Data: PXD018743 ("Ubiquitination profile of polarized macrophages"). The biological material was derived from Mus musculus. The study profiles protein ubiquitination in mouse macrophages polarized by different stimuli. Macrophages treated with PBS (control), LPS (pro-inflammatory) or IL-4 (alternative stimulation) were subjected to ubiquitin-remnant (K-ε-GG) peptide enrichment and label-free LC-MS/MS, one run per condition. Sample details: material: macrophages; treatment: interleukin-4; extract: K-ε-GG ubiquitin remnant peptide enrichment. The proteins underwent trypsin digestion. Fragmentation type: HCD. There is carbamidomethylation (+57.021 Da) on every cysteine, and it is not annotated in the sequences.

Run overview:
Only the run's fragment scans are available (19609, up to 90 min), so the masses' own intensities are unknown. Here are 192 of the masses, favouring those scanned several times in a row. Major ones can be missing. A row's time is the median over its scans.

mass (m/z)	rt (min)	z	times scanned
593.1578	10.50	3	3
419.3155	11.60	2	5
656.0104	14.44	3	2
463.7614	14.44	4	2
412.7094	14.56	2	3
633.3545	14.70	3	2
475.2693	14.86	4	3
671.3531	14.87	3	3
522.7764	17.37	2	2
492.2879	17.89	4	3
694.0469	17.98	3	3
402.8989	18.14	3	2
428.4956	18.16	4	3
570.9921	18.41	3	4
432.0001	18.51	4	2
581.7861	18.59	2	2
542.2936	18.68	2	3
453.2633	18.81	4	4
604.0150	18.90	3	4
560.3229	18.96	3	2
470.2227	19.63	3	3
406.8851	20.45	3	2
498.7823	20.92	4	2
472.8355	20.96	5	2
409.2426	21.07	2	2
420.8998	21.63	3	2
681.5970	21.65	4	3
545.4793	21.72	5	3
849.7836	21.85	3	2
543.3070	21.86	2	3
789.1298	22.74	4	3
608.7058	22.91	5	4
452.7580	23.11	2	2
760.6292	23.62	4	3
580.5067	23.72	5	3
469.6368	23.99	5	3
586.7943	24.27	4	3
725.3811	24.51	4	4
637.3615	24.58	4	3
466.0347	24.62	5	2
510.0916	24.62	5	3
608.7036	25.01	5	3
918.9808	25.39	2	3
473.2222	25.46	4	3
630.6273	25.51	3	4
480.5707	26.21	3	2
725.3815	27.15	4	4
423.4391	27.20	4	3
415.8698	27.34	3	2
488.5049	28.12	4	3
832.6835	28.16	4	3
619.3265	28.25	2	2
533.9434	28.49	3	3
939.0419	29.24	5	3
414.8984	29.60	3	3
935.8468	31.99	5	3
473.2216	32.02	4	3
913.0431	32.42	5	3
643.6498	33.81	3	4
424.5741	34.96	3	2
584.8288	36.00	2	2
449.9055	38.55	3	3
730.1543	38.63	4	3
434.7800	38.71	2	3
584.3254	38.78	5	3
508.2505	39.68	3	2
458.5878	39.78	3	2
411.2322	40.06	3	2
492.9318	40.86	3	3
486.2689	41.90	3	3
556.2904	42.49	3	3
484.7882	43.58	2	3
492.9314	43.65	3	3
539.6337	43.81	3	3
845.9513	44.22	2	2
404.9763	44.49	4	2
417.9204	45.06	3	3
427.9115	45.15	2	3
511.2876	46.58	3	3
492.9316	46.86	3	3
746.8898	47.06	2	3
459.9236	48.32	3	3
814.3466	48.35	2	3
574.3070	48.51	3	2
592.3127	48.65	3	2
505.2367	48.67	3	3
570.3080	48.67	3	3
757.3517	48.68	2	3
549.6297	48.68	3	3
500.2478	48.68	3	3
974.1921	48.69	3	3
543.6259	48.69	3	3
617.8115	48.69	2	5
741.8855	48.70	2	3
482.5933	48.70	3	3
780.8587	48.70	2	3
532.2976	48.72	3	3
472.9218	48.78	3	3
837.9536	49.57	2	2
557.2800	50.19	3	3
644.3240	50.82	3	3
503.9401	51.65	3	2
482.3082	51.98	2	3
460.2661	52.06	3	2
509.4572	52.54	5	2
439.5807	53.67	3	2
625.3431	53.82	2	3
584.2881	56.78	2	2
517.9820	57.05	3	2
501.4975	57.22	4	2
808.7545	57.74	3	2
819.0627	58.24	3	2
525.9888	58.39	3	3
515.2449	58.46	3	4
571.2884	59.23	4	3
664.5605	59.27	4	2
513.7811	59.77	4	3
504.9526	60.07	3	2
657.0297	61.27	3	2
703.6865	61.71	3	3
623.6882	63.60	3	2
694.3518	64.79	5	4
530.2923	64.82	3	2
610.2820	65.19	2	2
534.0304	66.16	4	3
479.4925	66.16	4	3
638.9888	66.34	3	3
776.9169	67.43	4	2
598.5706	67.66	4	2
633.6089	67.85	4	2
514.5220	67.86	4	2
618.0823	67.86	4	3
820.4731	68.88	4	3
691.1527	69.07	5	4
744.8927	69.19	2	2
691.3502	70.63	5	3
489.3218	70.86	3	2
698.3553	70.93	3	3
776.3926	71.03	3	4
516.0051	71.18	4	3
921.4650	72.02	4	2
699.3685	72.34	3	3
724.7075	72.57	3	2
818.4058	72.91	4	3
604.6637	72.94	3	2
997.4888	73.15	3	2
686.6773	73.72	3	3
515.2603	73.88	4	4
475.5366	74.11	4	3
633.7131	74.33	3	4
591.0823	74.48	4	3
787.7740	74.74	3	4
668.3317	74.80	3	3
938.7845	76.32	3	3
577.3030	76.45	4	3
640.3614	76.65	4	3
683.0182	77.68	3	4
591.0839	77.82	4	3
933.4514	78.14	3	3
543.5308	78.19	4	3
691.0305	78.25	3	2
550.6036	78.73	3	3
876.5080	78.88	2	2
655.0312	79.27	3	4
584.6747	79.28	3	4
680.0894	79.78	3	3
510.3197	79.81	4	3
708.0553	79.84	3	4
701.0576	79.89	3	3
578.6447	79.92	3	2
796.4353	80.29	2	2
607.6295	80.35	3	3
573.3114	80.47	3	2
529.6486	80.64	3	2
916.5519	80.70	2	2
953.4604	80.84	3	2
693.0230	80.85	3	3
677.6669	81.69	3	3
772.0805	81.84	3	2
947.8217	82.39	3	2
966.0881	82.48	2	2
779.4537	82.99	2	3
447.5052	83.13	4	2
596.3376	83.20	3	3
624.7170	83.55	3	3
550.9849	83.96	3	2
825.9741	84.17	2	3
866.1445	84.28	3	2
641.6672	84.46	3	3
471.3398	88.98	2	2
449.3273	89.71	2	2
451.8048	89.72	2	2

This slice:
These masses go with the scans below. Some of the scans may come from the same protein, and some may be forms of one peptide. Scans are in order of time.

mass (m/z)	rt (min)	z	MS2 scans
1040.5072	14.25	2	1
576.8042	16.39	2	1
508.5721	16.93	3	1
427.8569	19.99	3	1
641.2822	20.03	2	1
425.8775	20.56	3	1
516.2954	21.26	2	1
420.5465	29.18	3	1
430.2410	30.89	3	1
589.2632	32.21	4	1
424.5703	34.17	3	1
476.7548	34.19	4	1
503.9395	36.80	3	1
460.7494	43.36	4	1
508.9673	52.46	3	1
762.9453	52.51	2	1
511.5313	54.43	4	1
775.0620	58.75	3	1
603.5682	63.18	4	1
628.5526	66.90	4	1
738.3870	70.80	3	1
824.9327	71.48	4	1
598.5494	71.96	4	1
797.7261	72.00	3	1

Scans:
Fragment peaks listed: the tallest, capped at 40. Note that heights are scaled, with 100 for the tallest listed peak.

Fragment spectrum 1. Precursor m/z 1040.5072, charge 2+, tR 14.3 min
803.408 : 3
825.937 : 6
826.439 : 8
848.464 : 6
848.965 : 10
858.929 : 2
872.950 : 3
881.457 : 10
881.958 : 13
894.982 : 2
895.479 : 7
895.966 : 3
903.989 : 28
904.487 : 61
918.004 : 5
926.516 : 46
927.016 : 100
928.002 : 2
Suggested sequence: unassigned

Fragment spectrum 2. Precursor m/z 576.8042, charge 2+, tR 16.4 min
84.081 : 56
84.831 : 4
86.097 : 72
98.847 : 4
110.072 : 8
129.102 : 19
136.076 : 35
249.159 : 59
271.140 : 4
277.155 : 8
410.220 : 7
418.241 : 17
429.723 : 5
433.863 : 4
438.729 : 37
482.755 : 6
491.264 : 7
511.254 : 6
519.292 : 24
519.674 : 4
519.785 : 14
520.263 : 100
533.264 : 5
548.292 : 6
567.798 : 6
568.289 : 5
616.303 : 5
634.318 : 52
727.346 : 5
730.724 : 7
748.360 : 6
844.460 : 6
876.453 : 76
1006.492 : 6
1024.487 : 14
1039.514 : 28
Suggested sequence: IYK(+114.04)TDRDK
Confidence in the match: 99%
Source protein: Ubiquitin-conjugating enzyme E2 D3 (Ube2d3, P61079) (or a close relative)
Explained peaks: 84.081 immonium K-NH3 | 86.097 immonium L/I | 129.102 y1-H2O | 136.076 immonium Y | 249.159 a2 | 277.155 b2 | 418.241 y3 | 429.723 y6-H2O++ | 438.729 y6++ | 511.254 y7-H2O++ | 519.292 b3 | 520.263 y7++ | 533.264 y4 | 567.798 parent-H2O++ | 568.289 parent-NH3++ | 616.303 y5-H2O | 634.318 y5 | 876.453 y6 | 1006.492 b7 | 1039.514 y7

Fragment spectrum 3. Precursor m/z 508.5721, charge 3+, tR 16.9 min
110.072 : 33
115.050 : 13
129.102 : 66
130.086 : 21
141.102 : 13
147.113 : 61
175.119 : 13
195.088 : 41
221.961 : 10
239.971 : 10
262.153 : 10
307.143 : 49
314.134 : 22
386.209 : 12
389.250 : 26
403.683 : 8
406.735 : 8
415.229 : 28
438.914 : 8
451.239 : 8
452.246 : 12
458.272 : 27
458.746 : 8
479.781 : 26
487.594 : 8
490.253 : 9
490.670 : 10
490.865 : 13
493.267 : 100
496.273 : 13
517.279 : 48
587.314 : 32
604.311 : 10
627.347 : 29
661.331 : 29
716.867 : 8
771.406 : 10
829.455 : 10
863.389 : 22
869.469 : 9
Suggested sequence: GHHSK(+114.04)SDGSPLCK
Confidence in the match: 99%
Source protein: Endonuclease 8-like 3 (Neil3, Q8K203)
Explained peaks: 110.072 immonium H | 129.102 y1-H2O | 130.086 y1-NH3 | 147.113 y1 | 195.088 b2 | 307.143 y2 | 314.134 b3-H2O | 517.279 y4 | 604.311 y5 | 661.331 y6

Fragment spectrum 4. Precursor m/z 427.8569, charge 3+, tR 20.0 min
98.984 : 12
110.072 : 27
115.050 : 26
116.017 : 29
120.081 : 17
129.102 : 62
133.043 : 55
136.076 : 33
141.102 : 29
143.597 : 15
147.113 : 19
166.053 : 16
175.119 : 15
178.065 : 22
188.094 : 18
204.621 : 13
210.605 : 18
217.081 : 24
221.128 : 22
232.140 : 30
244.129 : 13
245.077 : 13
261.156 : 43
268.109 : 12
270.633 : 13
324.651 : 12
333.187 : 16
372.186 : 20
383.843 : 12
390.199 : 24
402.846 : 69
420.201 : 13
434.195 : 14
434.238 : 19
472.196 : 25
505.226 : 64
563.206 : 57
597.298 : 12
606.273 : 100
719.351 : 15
Suggested sequence: K(+114.04)CCLTDENK
Confidence in the match: 99%
Source protein: DENN domain-containing protein 10 (Dennd10, Q9D8N2)
Explained peaks: 129.102 y1-H2O | 133.043 immonium C(cam) | 147.113 y1 | 244.129 y2-NH3 | 261.156 y2 | 372.186 y3-H2O | 390.199 y3 | 505.226 y4 | 563.206 b3 | 606.273 y5 | 719.351 y6

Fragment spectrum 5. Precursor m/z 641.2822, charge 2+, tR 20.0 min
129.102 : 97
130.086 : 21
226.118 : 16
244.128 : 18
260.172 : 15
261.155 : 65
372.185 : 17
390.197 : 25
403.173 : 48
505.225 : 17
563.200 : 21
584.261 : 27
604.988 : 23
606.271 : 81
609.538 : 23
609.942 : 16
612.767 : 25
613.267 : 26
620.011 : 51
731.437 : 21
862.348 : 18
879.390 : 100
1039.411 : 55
The same neutral mass as scan 4, at another charge and at about the same time. The peaks in common include scan 4's b3, y2, y3, y4 and y5.
Suggested sequence: K(+114.04)CCLTDENK
Confidence in the match: 99%
Source protein: DENN domain-containing protein 10 (Dennd10, Q9D8N2)
Explained peaks: 129.102 y1-H2O | 130.086 y1-NH3 | 244.128 y2-NH3 | 261.155 y2 | 372.185 y3-H2O | 390.197 y3 | 403.173 b2 | 505.225 y4 | 563.200 b3 | 606.271 y5 | 862.348 y7-NH3 | 879.390 y7 | 1039.411 y8

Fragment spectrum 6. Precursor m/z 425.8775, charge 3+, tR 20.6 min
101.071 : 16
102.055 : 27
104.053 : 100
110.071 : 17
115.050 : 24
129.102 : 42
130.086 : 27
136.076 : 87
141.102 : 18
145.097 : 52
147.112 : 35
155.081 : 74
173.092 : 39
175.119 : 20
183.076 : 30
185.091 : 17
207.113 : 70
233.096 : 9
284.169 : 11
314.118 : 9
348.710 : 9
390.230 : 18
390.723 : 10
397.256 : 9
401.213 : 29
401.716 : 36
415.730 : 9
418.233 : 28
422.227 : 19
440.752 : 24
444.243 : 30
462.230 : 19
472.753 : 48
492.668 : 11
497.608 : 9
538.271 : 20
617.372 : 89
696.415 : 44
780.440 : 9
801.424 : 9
Suggested sequence: EAMTM(+15.99)GK(+114.04)LHK
Confidence in the match: 99%
Source protein: DENN domain-containing protein 10 (Dennd10, Q9D8N2)
Explained peaks: 102.055 a1 | 104.053 immonium M | 110.071 immonium H | 129.102 y1-H2O | 130.086 y1-NH3 | 147.112 y1 | 173.092 a2 | 183.076 b2-H2O | 284.169 y2 | 314.118 b3-H2O | 348.710 y5++ | 390.230 y6-CH4SO++ | 397.256 y3 | 422.227 y6++ | 440.752 y7-CH4SO++ | 472.753 y7++ | 538.271 y8++ | 696.415 y5

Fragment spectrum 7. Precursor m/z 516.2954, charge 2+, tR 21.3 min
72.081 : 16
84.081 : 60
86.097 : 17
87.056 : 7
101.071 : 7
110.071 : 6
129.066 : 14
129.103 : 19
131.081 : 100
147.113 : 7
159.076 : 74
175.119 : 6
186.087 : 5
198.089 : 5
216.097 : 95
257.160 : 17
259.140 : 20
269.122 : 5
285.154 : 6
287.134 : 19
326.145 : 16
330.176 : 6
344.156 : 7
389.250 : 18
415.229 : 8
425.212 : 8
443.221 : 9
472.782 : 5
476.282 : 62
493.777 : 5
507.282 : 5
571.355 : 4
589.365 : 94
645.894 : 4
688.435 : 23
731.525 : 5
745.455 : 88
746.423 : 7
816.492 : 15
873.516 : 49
Suggested sequence: SAGAGVISK(+114.04)K
Confidence in the match: 99%
Source protein: 60S ribosomal export protein NMD3 (Nmd3, Q99L48)
Explained peaks: 72.081 immonium V | 84.081 immonium K-NH3 | 86.097 immonium L/I | 101.071 int AG-CO | 129.066 int AG | 129.103 y1-H2O | 131.081 a2 | 147.113 y1 | 159.076 b2 | 186.087 int GAG | 198.089 b3-H2O | 216.097 b3 | 259.140 a4 | 269.122 b4-H2O | 285.154 int GAGV | 287.134 b4 | 326.145 b5-H2O | 330.176 int SK(+114.04) | 344.156 b5 | 389.250 y2 | 415.229 a6 | 425.212 b6-H2O | 443.221 b6 | 472.782 y9++ | 476.282 y3 | 571.355 y4-H2O | 589.365 y4 | 688.435 y5 | 745.455 y6 | 816.492 y7 | 873.516 y8

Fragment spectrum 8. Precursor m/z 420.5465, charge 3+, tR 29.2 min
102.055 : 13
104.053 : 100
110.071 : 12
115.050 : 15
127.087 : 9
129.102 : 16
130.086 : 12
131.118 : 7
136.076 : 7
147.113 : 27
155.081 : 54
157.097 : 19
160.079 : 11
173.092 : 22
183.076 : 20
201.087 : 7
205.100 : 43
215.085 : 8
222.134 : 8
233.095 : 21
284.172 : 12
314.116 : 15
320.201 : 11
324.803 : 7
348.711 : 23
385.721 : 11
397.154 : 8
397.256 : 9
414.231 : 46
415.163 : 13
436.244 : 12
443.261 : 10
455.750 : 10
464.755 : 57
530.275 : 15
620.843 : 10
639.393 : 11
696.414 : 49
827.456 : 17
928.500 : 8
Against scan 6, this peptide measures about 15.99 Da lighter. Shared peaks include scan 6's y1, y2, y3, y5 and y5++. Shifted by that mass, divided by the ion's charge: scan 6's y6++ to 414.231, y7++ to 464.755, y8++ to 530.275.
Suggested sequence: EAMTMGK(+114.04)LHK
Confidence in the match: 99%
Source protein: DENN domain-containing protein 10 (Dennd10, Q9D8N2)
Explained peaks: 102.055 a1 | 104.053 immonium M | 110.071 immonium H | 129.102 y1-H2O | 130.086 y1-NH3 | 147.113 y1 | 173.092 a2 | 183.076 b2-H2O | 201.087 b2 | 205.100 int MT-CO | 215.085 int MT-H2O | 233.095 int MT | 284.172 y2 | 314.116 b3-H2O | 320.201 y4++ | 348.711 y5++ | 397.256 y3 | 414.231 y6++ | 415.163 b4-H2O | 455.750 y7-H2O++ | 464.755 y7++ | 530.275 y8++ | 639.393 y4 | 696.414 y5 | 827.456 y6 | 928.500 y7

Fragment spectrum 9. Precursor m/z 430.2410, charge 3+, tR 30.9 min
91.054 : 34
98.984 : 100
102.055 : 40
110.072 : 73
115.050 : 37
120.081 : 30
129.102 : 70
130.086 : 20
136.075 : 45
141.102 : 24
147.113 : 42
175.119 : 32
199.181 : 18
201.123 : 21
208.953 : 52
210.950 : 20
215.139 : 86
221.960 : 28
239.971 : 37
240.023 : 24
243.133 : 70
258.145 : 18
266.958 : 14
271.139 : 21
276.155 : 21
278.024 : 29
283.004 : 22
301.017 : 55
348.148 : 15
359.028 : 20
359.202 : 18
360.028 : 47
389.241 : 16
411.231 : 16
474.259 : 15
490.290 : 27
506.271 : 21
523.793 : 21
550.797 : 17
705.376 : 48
Suggested sequence: LEVK(+114.04)SQTLEK
Confidence in the match: 99%
Source protein: Protein phosphatase 1 regulatory subunit 21 (Ppp1r21, Q3TDD9)
Explained peaks: 102.055 immonium E | 129.102 y1-H2O | 130.086 y1-NH3 | 147.113 y1 | 215.139 a2 | 243.133 b2 | 258.145 y2-H2O | 276.155 y2 | 389.241 y3 | 474.259 y7++ | 490.290 y4 | 523.793 y8++ | 705.376 y6

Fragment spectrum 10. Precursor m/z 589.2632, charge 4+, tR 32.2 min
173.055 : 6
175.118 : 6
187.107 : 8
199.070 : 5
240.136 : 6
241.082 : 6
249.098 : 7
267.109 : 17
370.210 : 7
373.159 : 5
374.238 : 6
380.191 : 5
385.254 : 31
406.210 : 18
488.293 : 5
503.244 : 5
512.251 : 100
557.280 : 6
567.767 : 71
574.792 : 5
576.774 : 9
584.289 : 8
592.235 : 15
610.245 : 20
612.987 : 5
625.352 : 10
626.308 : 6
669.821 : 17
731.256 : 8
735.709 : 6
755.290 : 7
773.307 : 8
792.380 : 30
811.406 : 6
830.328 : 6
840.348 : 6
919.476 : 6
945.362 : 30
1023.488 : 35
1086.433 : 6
Suggested sequence: EHLDDYGDASVEPDGEHAK(+114.04)R
Confidence in the match: 99%
Source protein: Ski-like protein (Skil, Q60665)
Explained peaks: 173.055 int GD | 175.118 y1 | 187.107 int SV | 249.098 b2-H2O | 267.109 b2 | 380.191 b3 | 406.210 y6++ | 488.293 y3 | 503.244 y8-H2O++ | 512.251 y8++ | 567.767 y9-H2O++ | 576.774 y9++ | 592.235 b5-H2O | 610.245 b5 | 625.352 y4 | 626.308 y10++ | 669.821 y11++ | 755.290 b6-H2O | 773.307 b6 | 830.328 b7 | 945.362 b8 | 1023.488 y8

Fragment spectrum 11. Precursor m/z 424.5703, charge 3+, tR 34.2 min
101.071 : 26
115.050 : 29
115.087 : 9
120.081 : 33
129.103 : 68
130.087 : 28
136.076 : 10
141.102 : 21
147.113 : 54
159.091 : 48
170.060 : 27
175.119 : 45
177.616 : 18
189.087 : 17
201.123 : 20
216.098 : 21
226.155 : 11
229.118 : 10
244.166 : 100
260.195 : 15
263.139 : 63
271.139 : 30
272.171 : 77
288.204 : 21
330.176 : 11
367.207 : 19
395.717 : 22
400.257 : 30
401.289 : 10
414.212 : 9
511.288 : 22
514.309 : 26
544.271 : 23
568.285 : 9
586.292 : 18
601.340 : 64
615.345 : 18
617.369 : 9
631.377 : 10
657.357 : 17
Suggested sequence: SK(+114.04)VDISQGVPK
Confidence in the match: 99%
Source protein: 60S ribosomal export protein NMD3 (Nmd3, Q99L48)
Explained peaks: 101.071 immonium Q | 129.103 y1-H2O | 130.087 y1-NH3 | 147.113 y1 | 226.155 y2-H2O | 244.166 y2 | 330.176 b2 | 400.257 y4 | 511.288 y5-NH3 | 544.271 b4 | 615.345 y6 | 657.357 b5

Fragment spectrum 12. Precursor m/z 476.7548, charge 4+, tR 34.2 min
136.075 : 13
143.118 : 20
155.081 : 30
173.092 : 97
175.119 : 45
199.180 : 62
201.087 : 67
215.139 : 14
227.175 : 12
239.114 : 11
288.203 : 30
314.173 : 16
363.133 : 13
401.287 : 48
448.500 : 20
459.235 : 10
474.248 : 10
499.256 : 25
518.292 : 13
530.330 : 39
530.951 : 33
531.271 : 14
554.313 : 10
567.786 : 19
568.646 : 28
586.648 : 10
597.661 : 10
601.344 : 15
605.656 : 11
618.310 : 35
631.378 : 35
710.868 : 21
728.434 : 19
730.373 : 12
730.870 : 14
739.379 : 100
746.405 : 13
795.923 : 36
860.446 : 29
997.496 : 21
Suggested sequence: AELIK(+114.04)THHNDTELIR
Confidence in the match: 99%
Source protein: GMP synthase [glutamine-hydrolyzing] (Gmps, Q3THK7)
Explained peaks: 173.092 a2 | 175.119 y1 | 199.180 int LI-CO | 201.087 b2 | 227.175 int LI | 239.114 int TH | 288.203 y2 | 314.173 b3 | 401.287 y3 | 499.256 y8++ | 530.330 y4 | 530.951 y12+++ | 567.786 y9++ | 568.646 y13+++ | 618.310 y10++ | 631.378 y5 | 730.373 y11-H2O++ | 730.870 y11-NH3++ | 739.379 y11++ | 746.405 y6 | 795.923 y12++ | 860.446 y7

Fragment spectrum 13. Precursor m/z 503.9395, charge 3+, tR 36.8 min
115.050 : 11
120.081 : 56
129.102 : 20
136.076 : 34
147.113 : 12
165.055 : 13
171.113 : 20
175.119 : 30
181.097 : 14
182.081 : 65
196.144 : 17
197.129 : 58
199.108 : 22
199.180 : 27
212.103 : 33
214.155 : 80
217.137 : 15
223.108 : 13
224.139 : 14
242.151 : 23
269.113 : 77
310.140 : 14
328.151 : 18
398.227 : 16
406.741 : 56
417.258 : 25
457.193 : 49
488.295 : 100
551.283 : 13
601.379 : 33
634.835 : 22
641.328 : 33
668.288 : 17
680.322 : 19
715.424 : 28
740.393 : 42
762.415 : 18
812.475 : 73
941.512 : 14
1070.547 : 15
Suggested sequence: QLPTEEPNIAK(+114.04)R
Confidence in the match: 99%
Source protein: Radiation-inducible immediate-early gene IEX-1 (Ier3, P46694)
Explained peaks: 171.113 int PT-CO | 175.119 y1 | 181.097 int PT-H2O | 199.108 int PT | 212.103 int PN | 214.155 a2 | 224.139 b2-H2O | 242.151 b2 | 310.140 int PTE-H2O | 328.151 int PTE | 398.227 y6-NH3++ | 406.741 y6++ | 417.258 y2 | 457.193 int PTEE | 488.295 y3 | 551.283 b5-H2O | 601.379 y4 | 634.835 y10++ | 668.288 int PTEEPN | 680.322 b6-H2O | 715.424 y5 | 812.475 y6 | 941.512 y7

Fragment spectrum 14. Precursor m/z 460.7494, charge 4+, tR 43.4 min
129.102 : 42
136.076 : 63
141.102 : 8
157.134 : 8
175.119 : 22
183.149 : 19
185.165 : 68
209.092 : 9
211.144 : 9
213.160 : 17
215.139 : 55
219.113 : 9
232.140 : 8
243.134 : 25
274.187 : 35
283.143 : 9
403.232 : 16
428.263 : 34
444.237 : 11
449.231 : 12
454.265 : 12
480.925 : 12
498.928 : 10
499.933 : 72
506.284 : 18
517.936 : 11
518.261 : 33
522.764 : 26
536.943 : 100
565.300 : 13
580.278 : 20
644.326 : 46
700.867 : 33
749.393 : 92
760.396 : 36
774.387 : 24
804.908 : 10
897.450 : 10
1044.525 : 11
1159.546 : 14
Suggested sequence: VIEPLKDFHK(+114.04)DEVR via the M+1 peak
Confidence in the match: 99%
Source protein: GMP synthase [glutamine-hydrolyzing] (Gmps, Q3THK7)
Explained peaks: 175.119 y1 | 183.149 int PL-CO | 185.165 a2 | 211.144 int PL | 213.160 b2 | 215.139 int IE-CO | 243.134 int IE | 274.187 y2 | 403.232 y3 | 449.231 y6++ | 454.265 int PLKD | 499.933 y11+++ | 518.261 y4 | 522.764 y7++ | 580.278 y8++ | 644.326 y9++ | 700.867 y10++ | 749.393 y11++ | 760.396 y5 | 804.908 y12-H2O++ | 897.450 y6 | 1044.525 y7 | 1159.546 y8

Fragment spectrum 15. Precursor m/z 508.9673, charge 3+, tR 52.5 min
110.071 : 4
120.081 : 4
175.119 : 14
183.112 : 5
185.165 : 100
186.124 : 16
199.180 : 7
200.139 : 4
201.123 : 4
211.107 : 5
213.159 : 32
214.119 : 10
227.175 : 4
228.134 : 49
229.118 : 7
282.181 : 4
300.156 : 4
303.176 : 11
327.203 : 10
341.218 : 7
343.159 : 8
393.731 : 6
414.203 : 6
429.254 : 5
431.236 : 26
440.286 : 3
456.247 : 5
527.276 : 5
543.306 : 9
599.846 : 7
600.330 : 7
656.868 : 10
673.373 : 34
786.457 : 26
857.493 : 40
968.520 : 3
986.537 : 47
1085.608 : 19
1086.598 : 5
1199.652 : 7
Suggested sequence: VILNVEALK(+114.04)QQR
Confidence in the match: 99%
Source protein: DENN domain-containing protein 10 (Dennd10, Q9D8N2)
Explained peaks: 175.119 y1 | 185.165 a2 | 186.124 int NV-CO | 199.180 int IL-CO | 200.139 int LN-CO | 201.123 int VE-CO | 211.107 int VE-H2O | 213.159 b2 | 214.119 int NV | 227.175 int IL | 228.134 int LN | 229.118 int VE | 300.156 int VEA | 303.176 y2 | 327.203 int LNV | 341.218 int ILN | 343.159 int NVE | 393.731 y5++ | 429.254 y6++ | 431.236 y3 | 440.286 b4 | 456.247 int LNVE | 543.306 y8++ | 600.330 y9++ | 656.868 y10++ | 673.373 y4 | 786.457 y5 | 857.493 y6 | 968.520 y7-H2O | 986.537 y7 | 1085.608 y8 | 1199.652 y9

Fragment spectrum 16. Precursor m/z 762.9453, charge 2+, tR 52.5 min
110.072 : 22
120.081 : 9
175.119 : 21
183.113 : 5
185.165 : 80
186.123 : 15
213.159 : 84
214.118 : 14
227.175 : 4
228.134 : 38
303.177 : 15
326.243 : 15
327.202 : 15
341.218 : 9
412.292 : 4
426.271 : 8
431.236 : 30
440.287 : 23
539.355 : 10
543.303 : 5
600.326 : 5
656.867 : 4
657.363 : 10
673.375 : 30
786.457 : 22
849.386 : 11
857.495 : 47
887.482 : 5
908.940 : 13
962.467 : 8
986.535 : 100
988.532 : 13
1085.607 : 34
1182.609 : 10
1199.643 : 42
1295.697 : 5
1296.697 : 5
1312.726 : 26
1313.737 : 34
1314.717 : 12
The same neutral mass as scan 15, in a different charge state and at about the same time. Shared peaks include that scan's y5, y6, y7, y8, y8++, y9, y9++ and y10++.
Suggested sequence: VILNVEALK(+114.04)QQR
Confidence in the match: 99%
Source protein: DENN domain-containing protein 10 (Dennd10, Q9D8N2)
Explained peaks: 175.119 y1 | 185.165 a2 | 186.123 int NV-CO | 213.159 b2 | 214.118 int NV | 227.175 int IL | 228.134 int LN | 303.177 y2 | 326.243 b3 | 327.202 int LNV | 341.218 int ILN | 412.292 a4 | 431.236 y3 | 440.287 b4 | 539.355 b5 | 543.303 y8++ | 600.326 y9++ | 656.867 y10++ | 673.375 y4 | 786.457 y5 | 857.495 y6 | 986.535 y7 | 1085.607 y8 | 1182.609 y9-NH3 | 1199.643 y9 | 1295.697 y10-NH3 | 1296.697 y10-NH3 13C | 1312.726 y10 | 1313.737 y10 13C

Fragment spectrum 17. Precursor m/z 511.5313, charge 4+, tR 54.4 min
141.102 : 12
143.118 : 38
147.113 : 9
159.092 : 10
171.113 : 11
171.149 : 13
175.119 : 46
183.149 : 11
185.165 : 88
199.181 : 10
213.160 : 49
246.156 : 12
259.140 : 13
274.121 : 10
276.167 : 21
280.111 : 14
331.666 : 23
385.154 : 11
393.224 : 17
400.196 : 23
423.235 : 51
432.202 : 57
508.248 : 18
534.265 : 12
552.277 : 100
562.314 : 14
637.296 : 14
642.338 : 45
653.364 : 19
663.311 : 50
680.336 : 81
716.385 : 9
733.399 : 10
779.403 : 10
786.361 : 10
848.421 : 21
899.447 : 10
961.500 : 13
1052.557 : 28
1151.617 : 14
Suggested sequence: IVVYHPK(+114.04)IEAVQEFTR
Confidence in the match: 99%
Source protein: DENN domain-containing protein 10 (Dennd10, Q9D8N2)
Explained peaks: 143.118 int AV-CO | 171.113 int AV | 175.119 y1 | 185.165 a2 | 213.160 b2 | 259.140 y2-NH3 | 276.167 y2 | 331.666 y5-H2O++ | 400.196 int VYH | 423.235 y3 | 534.265 y4-H2O | 552.277 y4 | 653.364 int PK(+114.04)IEA | 663.311 y5-NH3 | 680.336 y5 | 716.385 y11++ | 779.403 y6

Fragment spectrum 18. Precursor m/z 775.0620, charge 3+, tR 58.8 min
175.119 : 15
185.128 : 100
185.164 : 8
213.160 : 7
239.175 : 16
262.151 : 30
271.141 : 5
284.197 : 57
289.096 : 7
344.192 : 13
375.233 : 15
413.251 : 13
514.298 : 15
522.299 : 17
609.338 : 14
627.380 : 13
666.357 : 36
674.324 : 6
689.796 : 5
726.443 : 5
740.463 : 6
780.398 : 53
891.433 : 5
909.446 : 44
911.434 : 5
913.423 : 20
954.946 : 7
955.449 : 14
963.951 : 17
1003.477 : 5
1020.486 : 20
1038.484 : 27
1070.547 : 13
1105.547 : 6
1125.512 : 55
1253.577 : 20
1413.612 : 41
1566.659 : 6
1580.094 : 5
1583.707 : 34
Suggested sequence: IAVLTK(+114.04)GICQSEENGSFLSR
Confidence in the match: 99%
Source protein: DENN domain-containing protein 10 (Dennd10, Q9D8N2)
Explained peaks: 175.119 y1 | 185.128 b2 | 185.164 int VL-CO | 213.160 int VL | 262.151 y2 | 284.197 b3 | 289.096 int CQ | 344.192 int TK(+114.04) | 375.233 y3 | 413.251 int K(+114.04)GI | 514.298 int LTK(+114.04)G | 522.299 y4 | 609.338 y5 | 666.357 y6 | 740.463 b6 | 780.398 y7 | 891.433 y8-H2O | 909.446 y8 | 913.423 y15++ | 954.946 y16-H2O++ | 955.449 y16-NH3++ | 963.951 y16++ | 1020.486 y17++ | 1038.484 y9 | 1105.547 y19++ | 1125.512 y10 | 1253.577 y11 | 1413.612 y12 | 1583.707 y14

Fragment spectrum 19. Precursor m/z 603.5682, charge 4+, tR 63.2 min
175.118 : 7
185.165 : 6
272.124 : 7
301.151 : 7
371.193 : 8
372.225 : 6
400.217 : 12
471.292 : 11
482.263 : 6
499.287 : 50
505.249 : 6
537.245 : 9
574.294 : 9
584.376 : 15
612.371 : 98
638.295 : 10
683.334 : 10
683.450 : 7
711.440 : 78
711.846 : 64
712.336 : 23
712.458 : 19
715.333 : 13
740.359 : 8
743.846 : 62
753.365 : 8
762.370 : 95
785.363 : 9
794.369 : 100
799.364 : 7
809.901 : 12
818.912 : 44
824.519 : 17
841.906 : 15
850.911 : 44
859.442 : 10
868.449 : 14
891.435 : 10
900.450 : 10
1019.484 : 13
Suggested sequence: unidentified

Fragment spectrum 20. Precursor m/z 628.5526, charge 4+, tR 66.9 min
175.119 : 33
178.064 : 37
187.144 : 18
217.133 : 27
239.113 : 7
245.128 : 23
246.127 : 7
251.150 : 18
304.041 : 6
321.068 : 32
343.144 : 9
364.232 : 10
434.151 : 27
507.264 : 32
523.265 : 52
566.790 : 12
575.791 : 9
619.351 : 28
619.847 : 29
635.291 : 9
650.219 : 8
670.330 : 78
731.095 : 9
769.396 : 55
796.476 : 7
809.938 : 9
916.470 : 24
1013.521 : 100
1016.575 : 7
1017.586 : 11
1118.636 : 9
Suggested sequence: CCLTDENK(+114.04)LLHPFVFGQYR
Confidence in the match: 99%
Source protein: DENN domain-containing protein 10 (Dennd10, Q9D8N2)
Explained peaks: 175.119 y1 | 217.133 int PF-CO | 245.128 int PF | 251.150 int LH | 321.068 b2 | 364.232 int LLH | 434.151 b3 | 507.264 y8++ | 523.265 y4 | 575.791 y9++ | 650.219 b5 | 670.330 y5 | 769.396 y6 | 809.938 y12++ | 916.470 y7 | 1013.521 y8

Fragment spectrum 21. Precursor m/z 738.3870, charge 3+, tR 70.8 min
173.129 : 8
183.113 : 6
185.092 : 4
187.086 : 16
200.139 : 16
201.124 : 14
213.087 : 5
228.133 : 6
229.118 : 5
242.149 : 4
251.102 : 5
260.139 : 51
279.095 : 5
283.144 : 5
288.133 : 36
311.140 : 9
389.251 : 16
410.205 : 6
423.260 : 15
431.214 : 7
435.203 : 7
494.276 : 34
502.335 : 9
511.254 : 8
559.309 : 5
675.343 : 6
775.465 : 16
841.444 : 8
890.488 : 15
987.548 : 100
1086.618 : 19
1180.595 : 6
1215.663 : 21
Suggested sequence: TWFYVTTVEVPDSSVLK(+114.04)K
Confidence in the match: 95%
Source protein: DENN domain-containing protein 10 (Dennd10, Q9D8N2)
Explained peaks: 173.129 int VT-CO | 183.113 int VT-H2O | 185.092 int PD-CO | 201.124 int VT | 213.087 int PD | 229.118 int VE | 260.139 a2 | 283.144 int FY-CO | 288.133 b2 | 311.140 int FY | 389.251 y2 | 410.205 int FYV | 431.214 int TTVE | 435.203 b3 | 494.276 y8++ | 502.335 y3 | 511.254 int FYVT | 775.465 y6 | 890.488 y7 | 987.548 y8 | 1086.618 y9 | 1215.663 y10

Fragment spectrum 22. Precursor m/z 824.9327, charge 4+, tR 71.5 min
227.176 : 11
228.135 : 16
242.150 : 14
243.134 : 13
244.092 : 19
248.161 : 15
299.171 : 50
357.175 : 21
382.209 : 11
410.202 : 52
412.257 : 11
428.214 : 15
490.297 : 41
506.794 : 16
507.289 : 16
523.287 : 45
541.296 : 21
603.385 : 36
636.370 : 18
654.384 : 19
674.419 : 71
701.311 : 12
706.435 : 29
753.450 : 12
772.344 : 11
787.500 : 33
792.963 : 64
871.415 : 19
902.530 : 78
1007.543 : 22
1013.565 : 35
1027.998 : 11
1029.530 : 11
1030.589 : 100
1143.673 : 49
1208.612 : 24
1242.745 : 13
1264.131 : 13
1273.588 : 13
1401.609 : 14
Suggested sequence: EIGQLIVQSAEDPEKSDSQVIQDIALK(+114.04)TK
Confidence in the match: 99%
Source protein: DENN domain-containing protein 10 (Dennd10, Q9D8N2)
Explained peaks: 227.176 int LI | 228.135 int VQ | 242.150 int QL | 243.134 b2 | 244.092 int QD | 248.161 y2 | 299.171 int IGQ | 357.175 int IQD | 410.202 b4-H2O | 412.257 int IGQL | 428.214 b4 | 490.297 y3 | 506.794 y8-H2O++ | 507.289 y8-NH3++ | 523.287 b5-H2O | 541.296 b5 | 603.385 y4 | 636.370 b6-H2O | 654.384 b6 | 674.419 y5 | 753.450 b7 | 787.500 y6 | 902.530 y7 | 1007.543 y17++ | 1013.565 y8-NH3 | 1027.998 b19++ | 1030.589 y8 | 1143.673 y9 | 1208.612 y21++ | 1242.745 y10 | 1264.131 y22-NH3++

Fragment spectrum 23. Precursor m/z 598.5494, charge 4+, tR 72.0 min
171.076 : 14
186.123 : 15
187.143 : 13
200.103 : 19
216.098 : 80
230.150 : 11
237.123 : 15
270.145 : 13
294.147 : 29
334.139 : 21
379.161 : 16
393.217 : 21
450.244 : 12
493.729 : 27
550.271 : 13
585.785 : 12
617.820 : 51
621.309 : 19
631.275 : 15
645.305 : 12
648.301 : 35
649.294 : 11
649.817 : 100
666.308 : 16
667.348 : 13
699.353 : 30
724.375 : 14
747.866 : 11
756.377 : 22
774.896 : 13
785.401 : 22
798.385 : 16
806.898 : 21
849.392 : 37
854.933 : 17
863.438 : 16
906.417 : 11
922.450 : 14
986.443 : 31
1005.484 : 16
Suggested sequence: TNYTSVLTNVGAALHGFHDVM(+15.99)K
Confidence in the match: 99%
Source protein: Protein phosphatase 1 regulatory subunit 21 (Ppp1r21, Q3TDD9)
Explained peaks: 200.103 int GAA | 216.098 b2 | 230.150 y2-CH4SO | 294.147 y2 | 379.161 b3 | 393.217 y3 | 493.729 y8++ | 550.271 y9++ | 585.785 y10++ | 617.820 y12-CH4SO++ | 621.309 y11++ | 645.305 y5 | 648.301 b6-H2O | 649.817 y12++ | 666.308 b6 | 699.353 y13++ | 724.375 y14-CH4SO++ | 747.866 y14-NH3++ | 756.377 y14++ | 774.896 y15-CH4SO++ | 798.385 y15-NH3++ | 806.898 y15++ | 849.392 y7 | 854.933 y16-NH3++ | 863.438 y16++ | 922.450 y8-CH4SO | 986.443 y8

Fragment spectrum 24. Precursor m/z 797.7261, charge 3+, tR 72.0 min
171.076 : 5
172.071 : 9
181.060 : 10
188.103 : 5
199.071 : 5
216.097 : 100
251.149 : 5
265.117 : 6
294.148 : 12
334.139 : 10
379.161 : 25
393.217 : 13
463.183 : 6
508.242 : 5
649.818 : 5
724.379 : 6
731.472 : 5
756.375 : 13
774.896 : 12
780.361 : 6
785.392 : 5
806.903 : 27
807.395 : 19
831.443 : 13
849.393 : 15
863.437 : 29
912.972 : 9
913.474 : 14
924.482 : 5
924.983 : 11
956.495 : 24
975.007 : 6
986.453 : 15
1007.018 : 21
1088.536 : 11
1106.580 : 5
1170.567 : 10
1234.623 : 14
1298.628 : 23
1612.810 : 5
Same neutral mass as scan 23, in a different charge state and at about the same time. Shared peaks include scan 23's y2, y3, y7, y8, y12++, y14++, y15++ and y16++.
Suggested sequence: TNYTSVLTNVGAALHGFHDVM(+15.99)K
Confidence in the match: 99%
Source protein: Protein phosphatase 1 regulatory subunit 21 (Ppp1r21, Q3TDD9)
Explained peaks: 188.103 a2 | 199.071 b2-NH3 | 216.097 b2 | 251.149 int LH | 265.117 int YT | 294.148 y2 | 379.161 b3 | 393.217 y3 | 463.183 b4-NH3 | 508.242 y4 | 649.818 y12++ | 724.379 y14-CH4SO++ | 756.375 y14++ | 774.896 y15-CH4SO++ | 785.392 y7-CH4SO | 806.903 y15++ | 831.443 y16-CH4SO++ | 849.393 y7 | 863.437 y16++ | 912.972 y17++ | 913.474 y17++ 13C | 956.495 y18++ | 986.453 y8 | 1007.018 y19++ | 1088.536 y20++ | 1106.580 y10-CH4SO | 1170.567 y10 | 1298.628 y12 | 1612.810 y15

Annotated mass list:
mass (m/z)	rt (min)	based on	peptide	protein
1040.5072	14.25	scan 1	no label	-
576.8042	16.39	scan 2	IYK(+114.04)TDRDK	Ube2d3 (or a close relative)
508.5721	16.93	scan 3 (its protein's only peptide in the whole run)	GHHSK(+114.04)SDGSPLCK	Neil3 (rests on one peptide)
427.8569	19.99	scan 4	K(+114.04)CCLTDENK	Dennd10
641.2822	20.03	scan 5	K(+114.04)CCLTDENK	Dennd10
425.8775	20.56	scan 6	EAMTM(+15.99)GK(+114.04)LHK	Dennd10
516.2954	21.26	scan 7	SAGAGVISK(+114.04)K	Nmd3
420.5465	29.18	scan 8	EAMTMGK(+114.04)LHK	Dennd10
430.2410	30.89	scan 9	LEVK(+114.04)SQTLEK	Ppp1r21
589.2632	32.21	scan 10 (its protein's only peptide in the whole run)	EHLDDYGDASVEPDGEHAK(+114.04)R	Skil (rests on one peptide)
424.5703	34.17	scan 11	SK(+114.04)VDISQGVPK	Nmd3
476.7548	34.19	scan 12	AELIK(+114.04)THHNDTELIR	Gmps
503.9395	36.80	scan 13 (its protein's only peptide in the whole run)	QLPTEEPNIAK(+114.04)R	Ier3 (rests on one peptide)
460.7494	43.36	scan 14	VIEPLKDFHK(+114.04)DEVR via the M+1 peak	Gmps
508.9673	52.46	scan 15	VILNVEALK(+114.04)QQR	Dennd10
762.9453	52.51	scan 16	VILNVEALK(+114.04)QQR	Dennd10
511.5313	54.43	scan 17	IVVYHPK(+114.04)IEAVQEFTR	Dennd10
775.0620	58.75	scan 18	IAVLTK(+114.04)GICQSEENGSFLSR	Dennd10
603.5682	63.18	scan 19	no label	-
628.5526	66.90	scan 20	CCLTDENK(+114.04)LLHPFVFGQYR	Dennd10
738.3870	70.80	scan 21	TWFYVTTVEVPDSSVLK(+114.04)K	Dennd10
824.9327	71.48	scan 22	EIGQLIVQSAEDPEKSDSQVIQDIALK(+114.04)TK	Dennd10
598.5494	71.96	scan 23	TNYTSVLTNVGAALHGFHDVM(+15.99)K	Ppp1r21
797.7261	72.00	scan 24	TNYTSVLTNVGAALHGFHDVM(+15.99)K	Ppp1r21

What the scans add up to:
- Scans 4, 5, 6, 8, 15, 16, 17, 18, 20, 21 and 22: 8 peptides of DENN domain-containing protein 10 (Dennd10, Q9D8N2). These scans cover residues 46-65, 67-84, 127-146, 183-198, 268-306 and 325-336 of its 357 residues.
- Scans 7 and 11: 2 peptides of 60S ribosomal export protein NMD3 (Nmd3, Q99L48). These scans cover residues 38-48 and 330-339 of its 503 residues.
- Scans 9, 23 and 24: 2 peptides of Protein phosphatase 1 regulatory subunit 21 (Ppp1r21, Q3TDD9). These scans cover residues 179-188 and 418-439 of its 780 residues.
- Scans 12 and 14: 2 peptides of GMP synthase [glutamine-hydrolyzing] (Gmps, Q3THK7). These scans cover residues 385-399 and 407-420 of its 693 residues.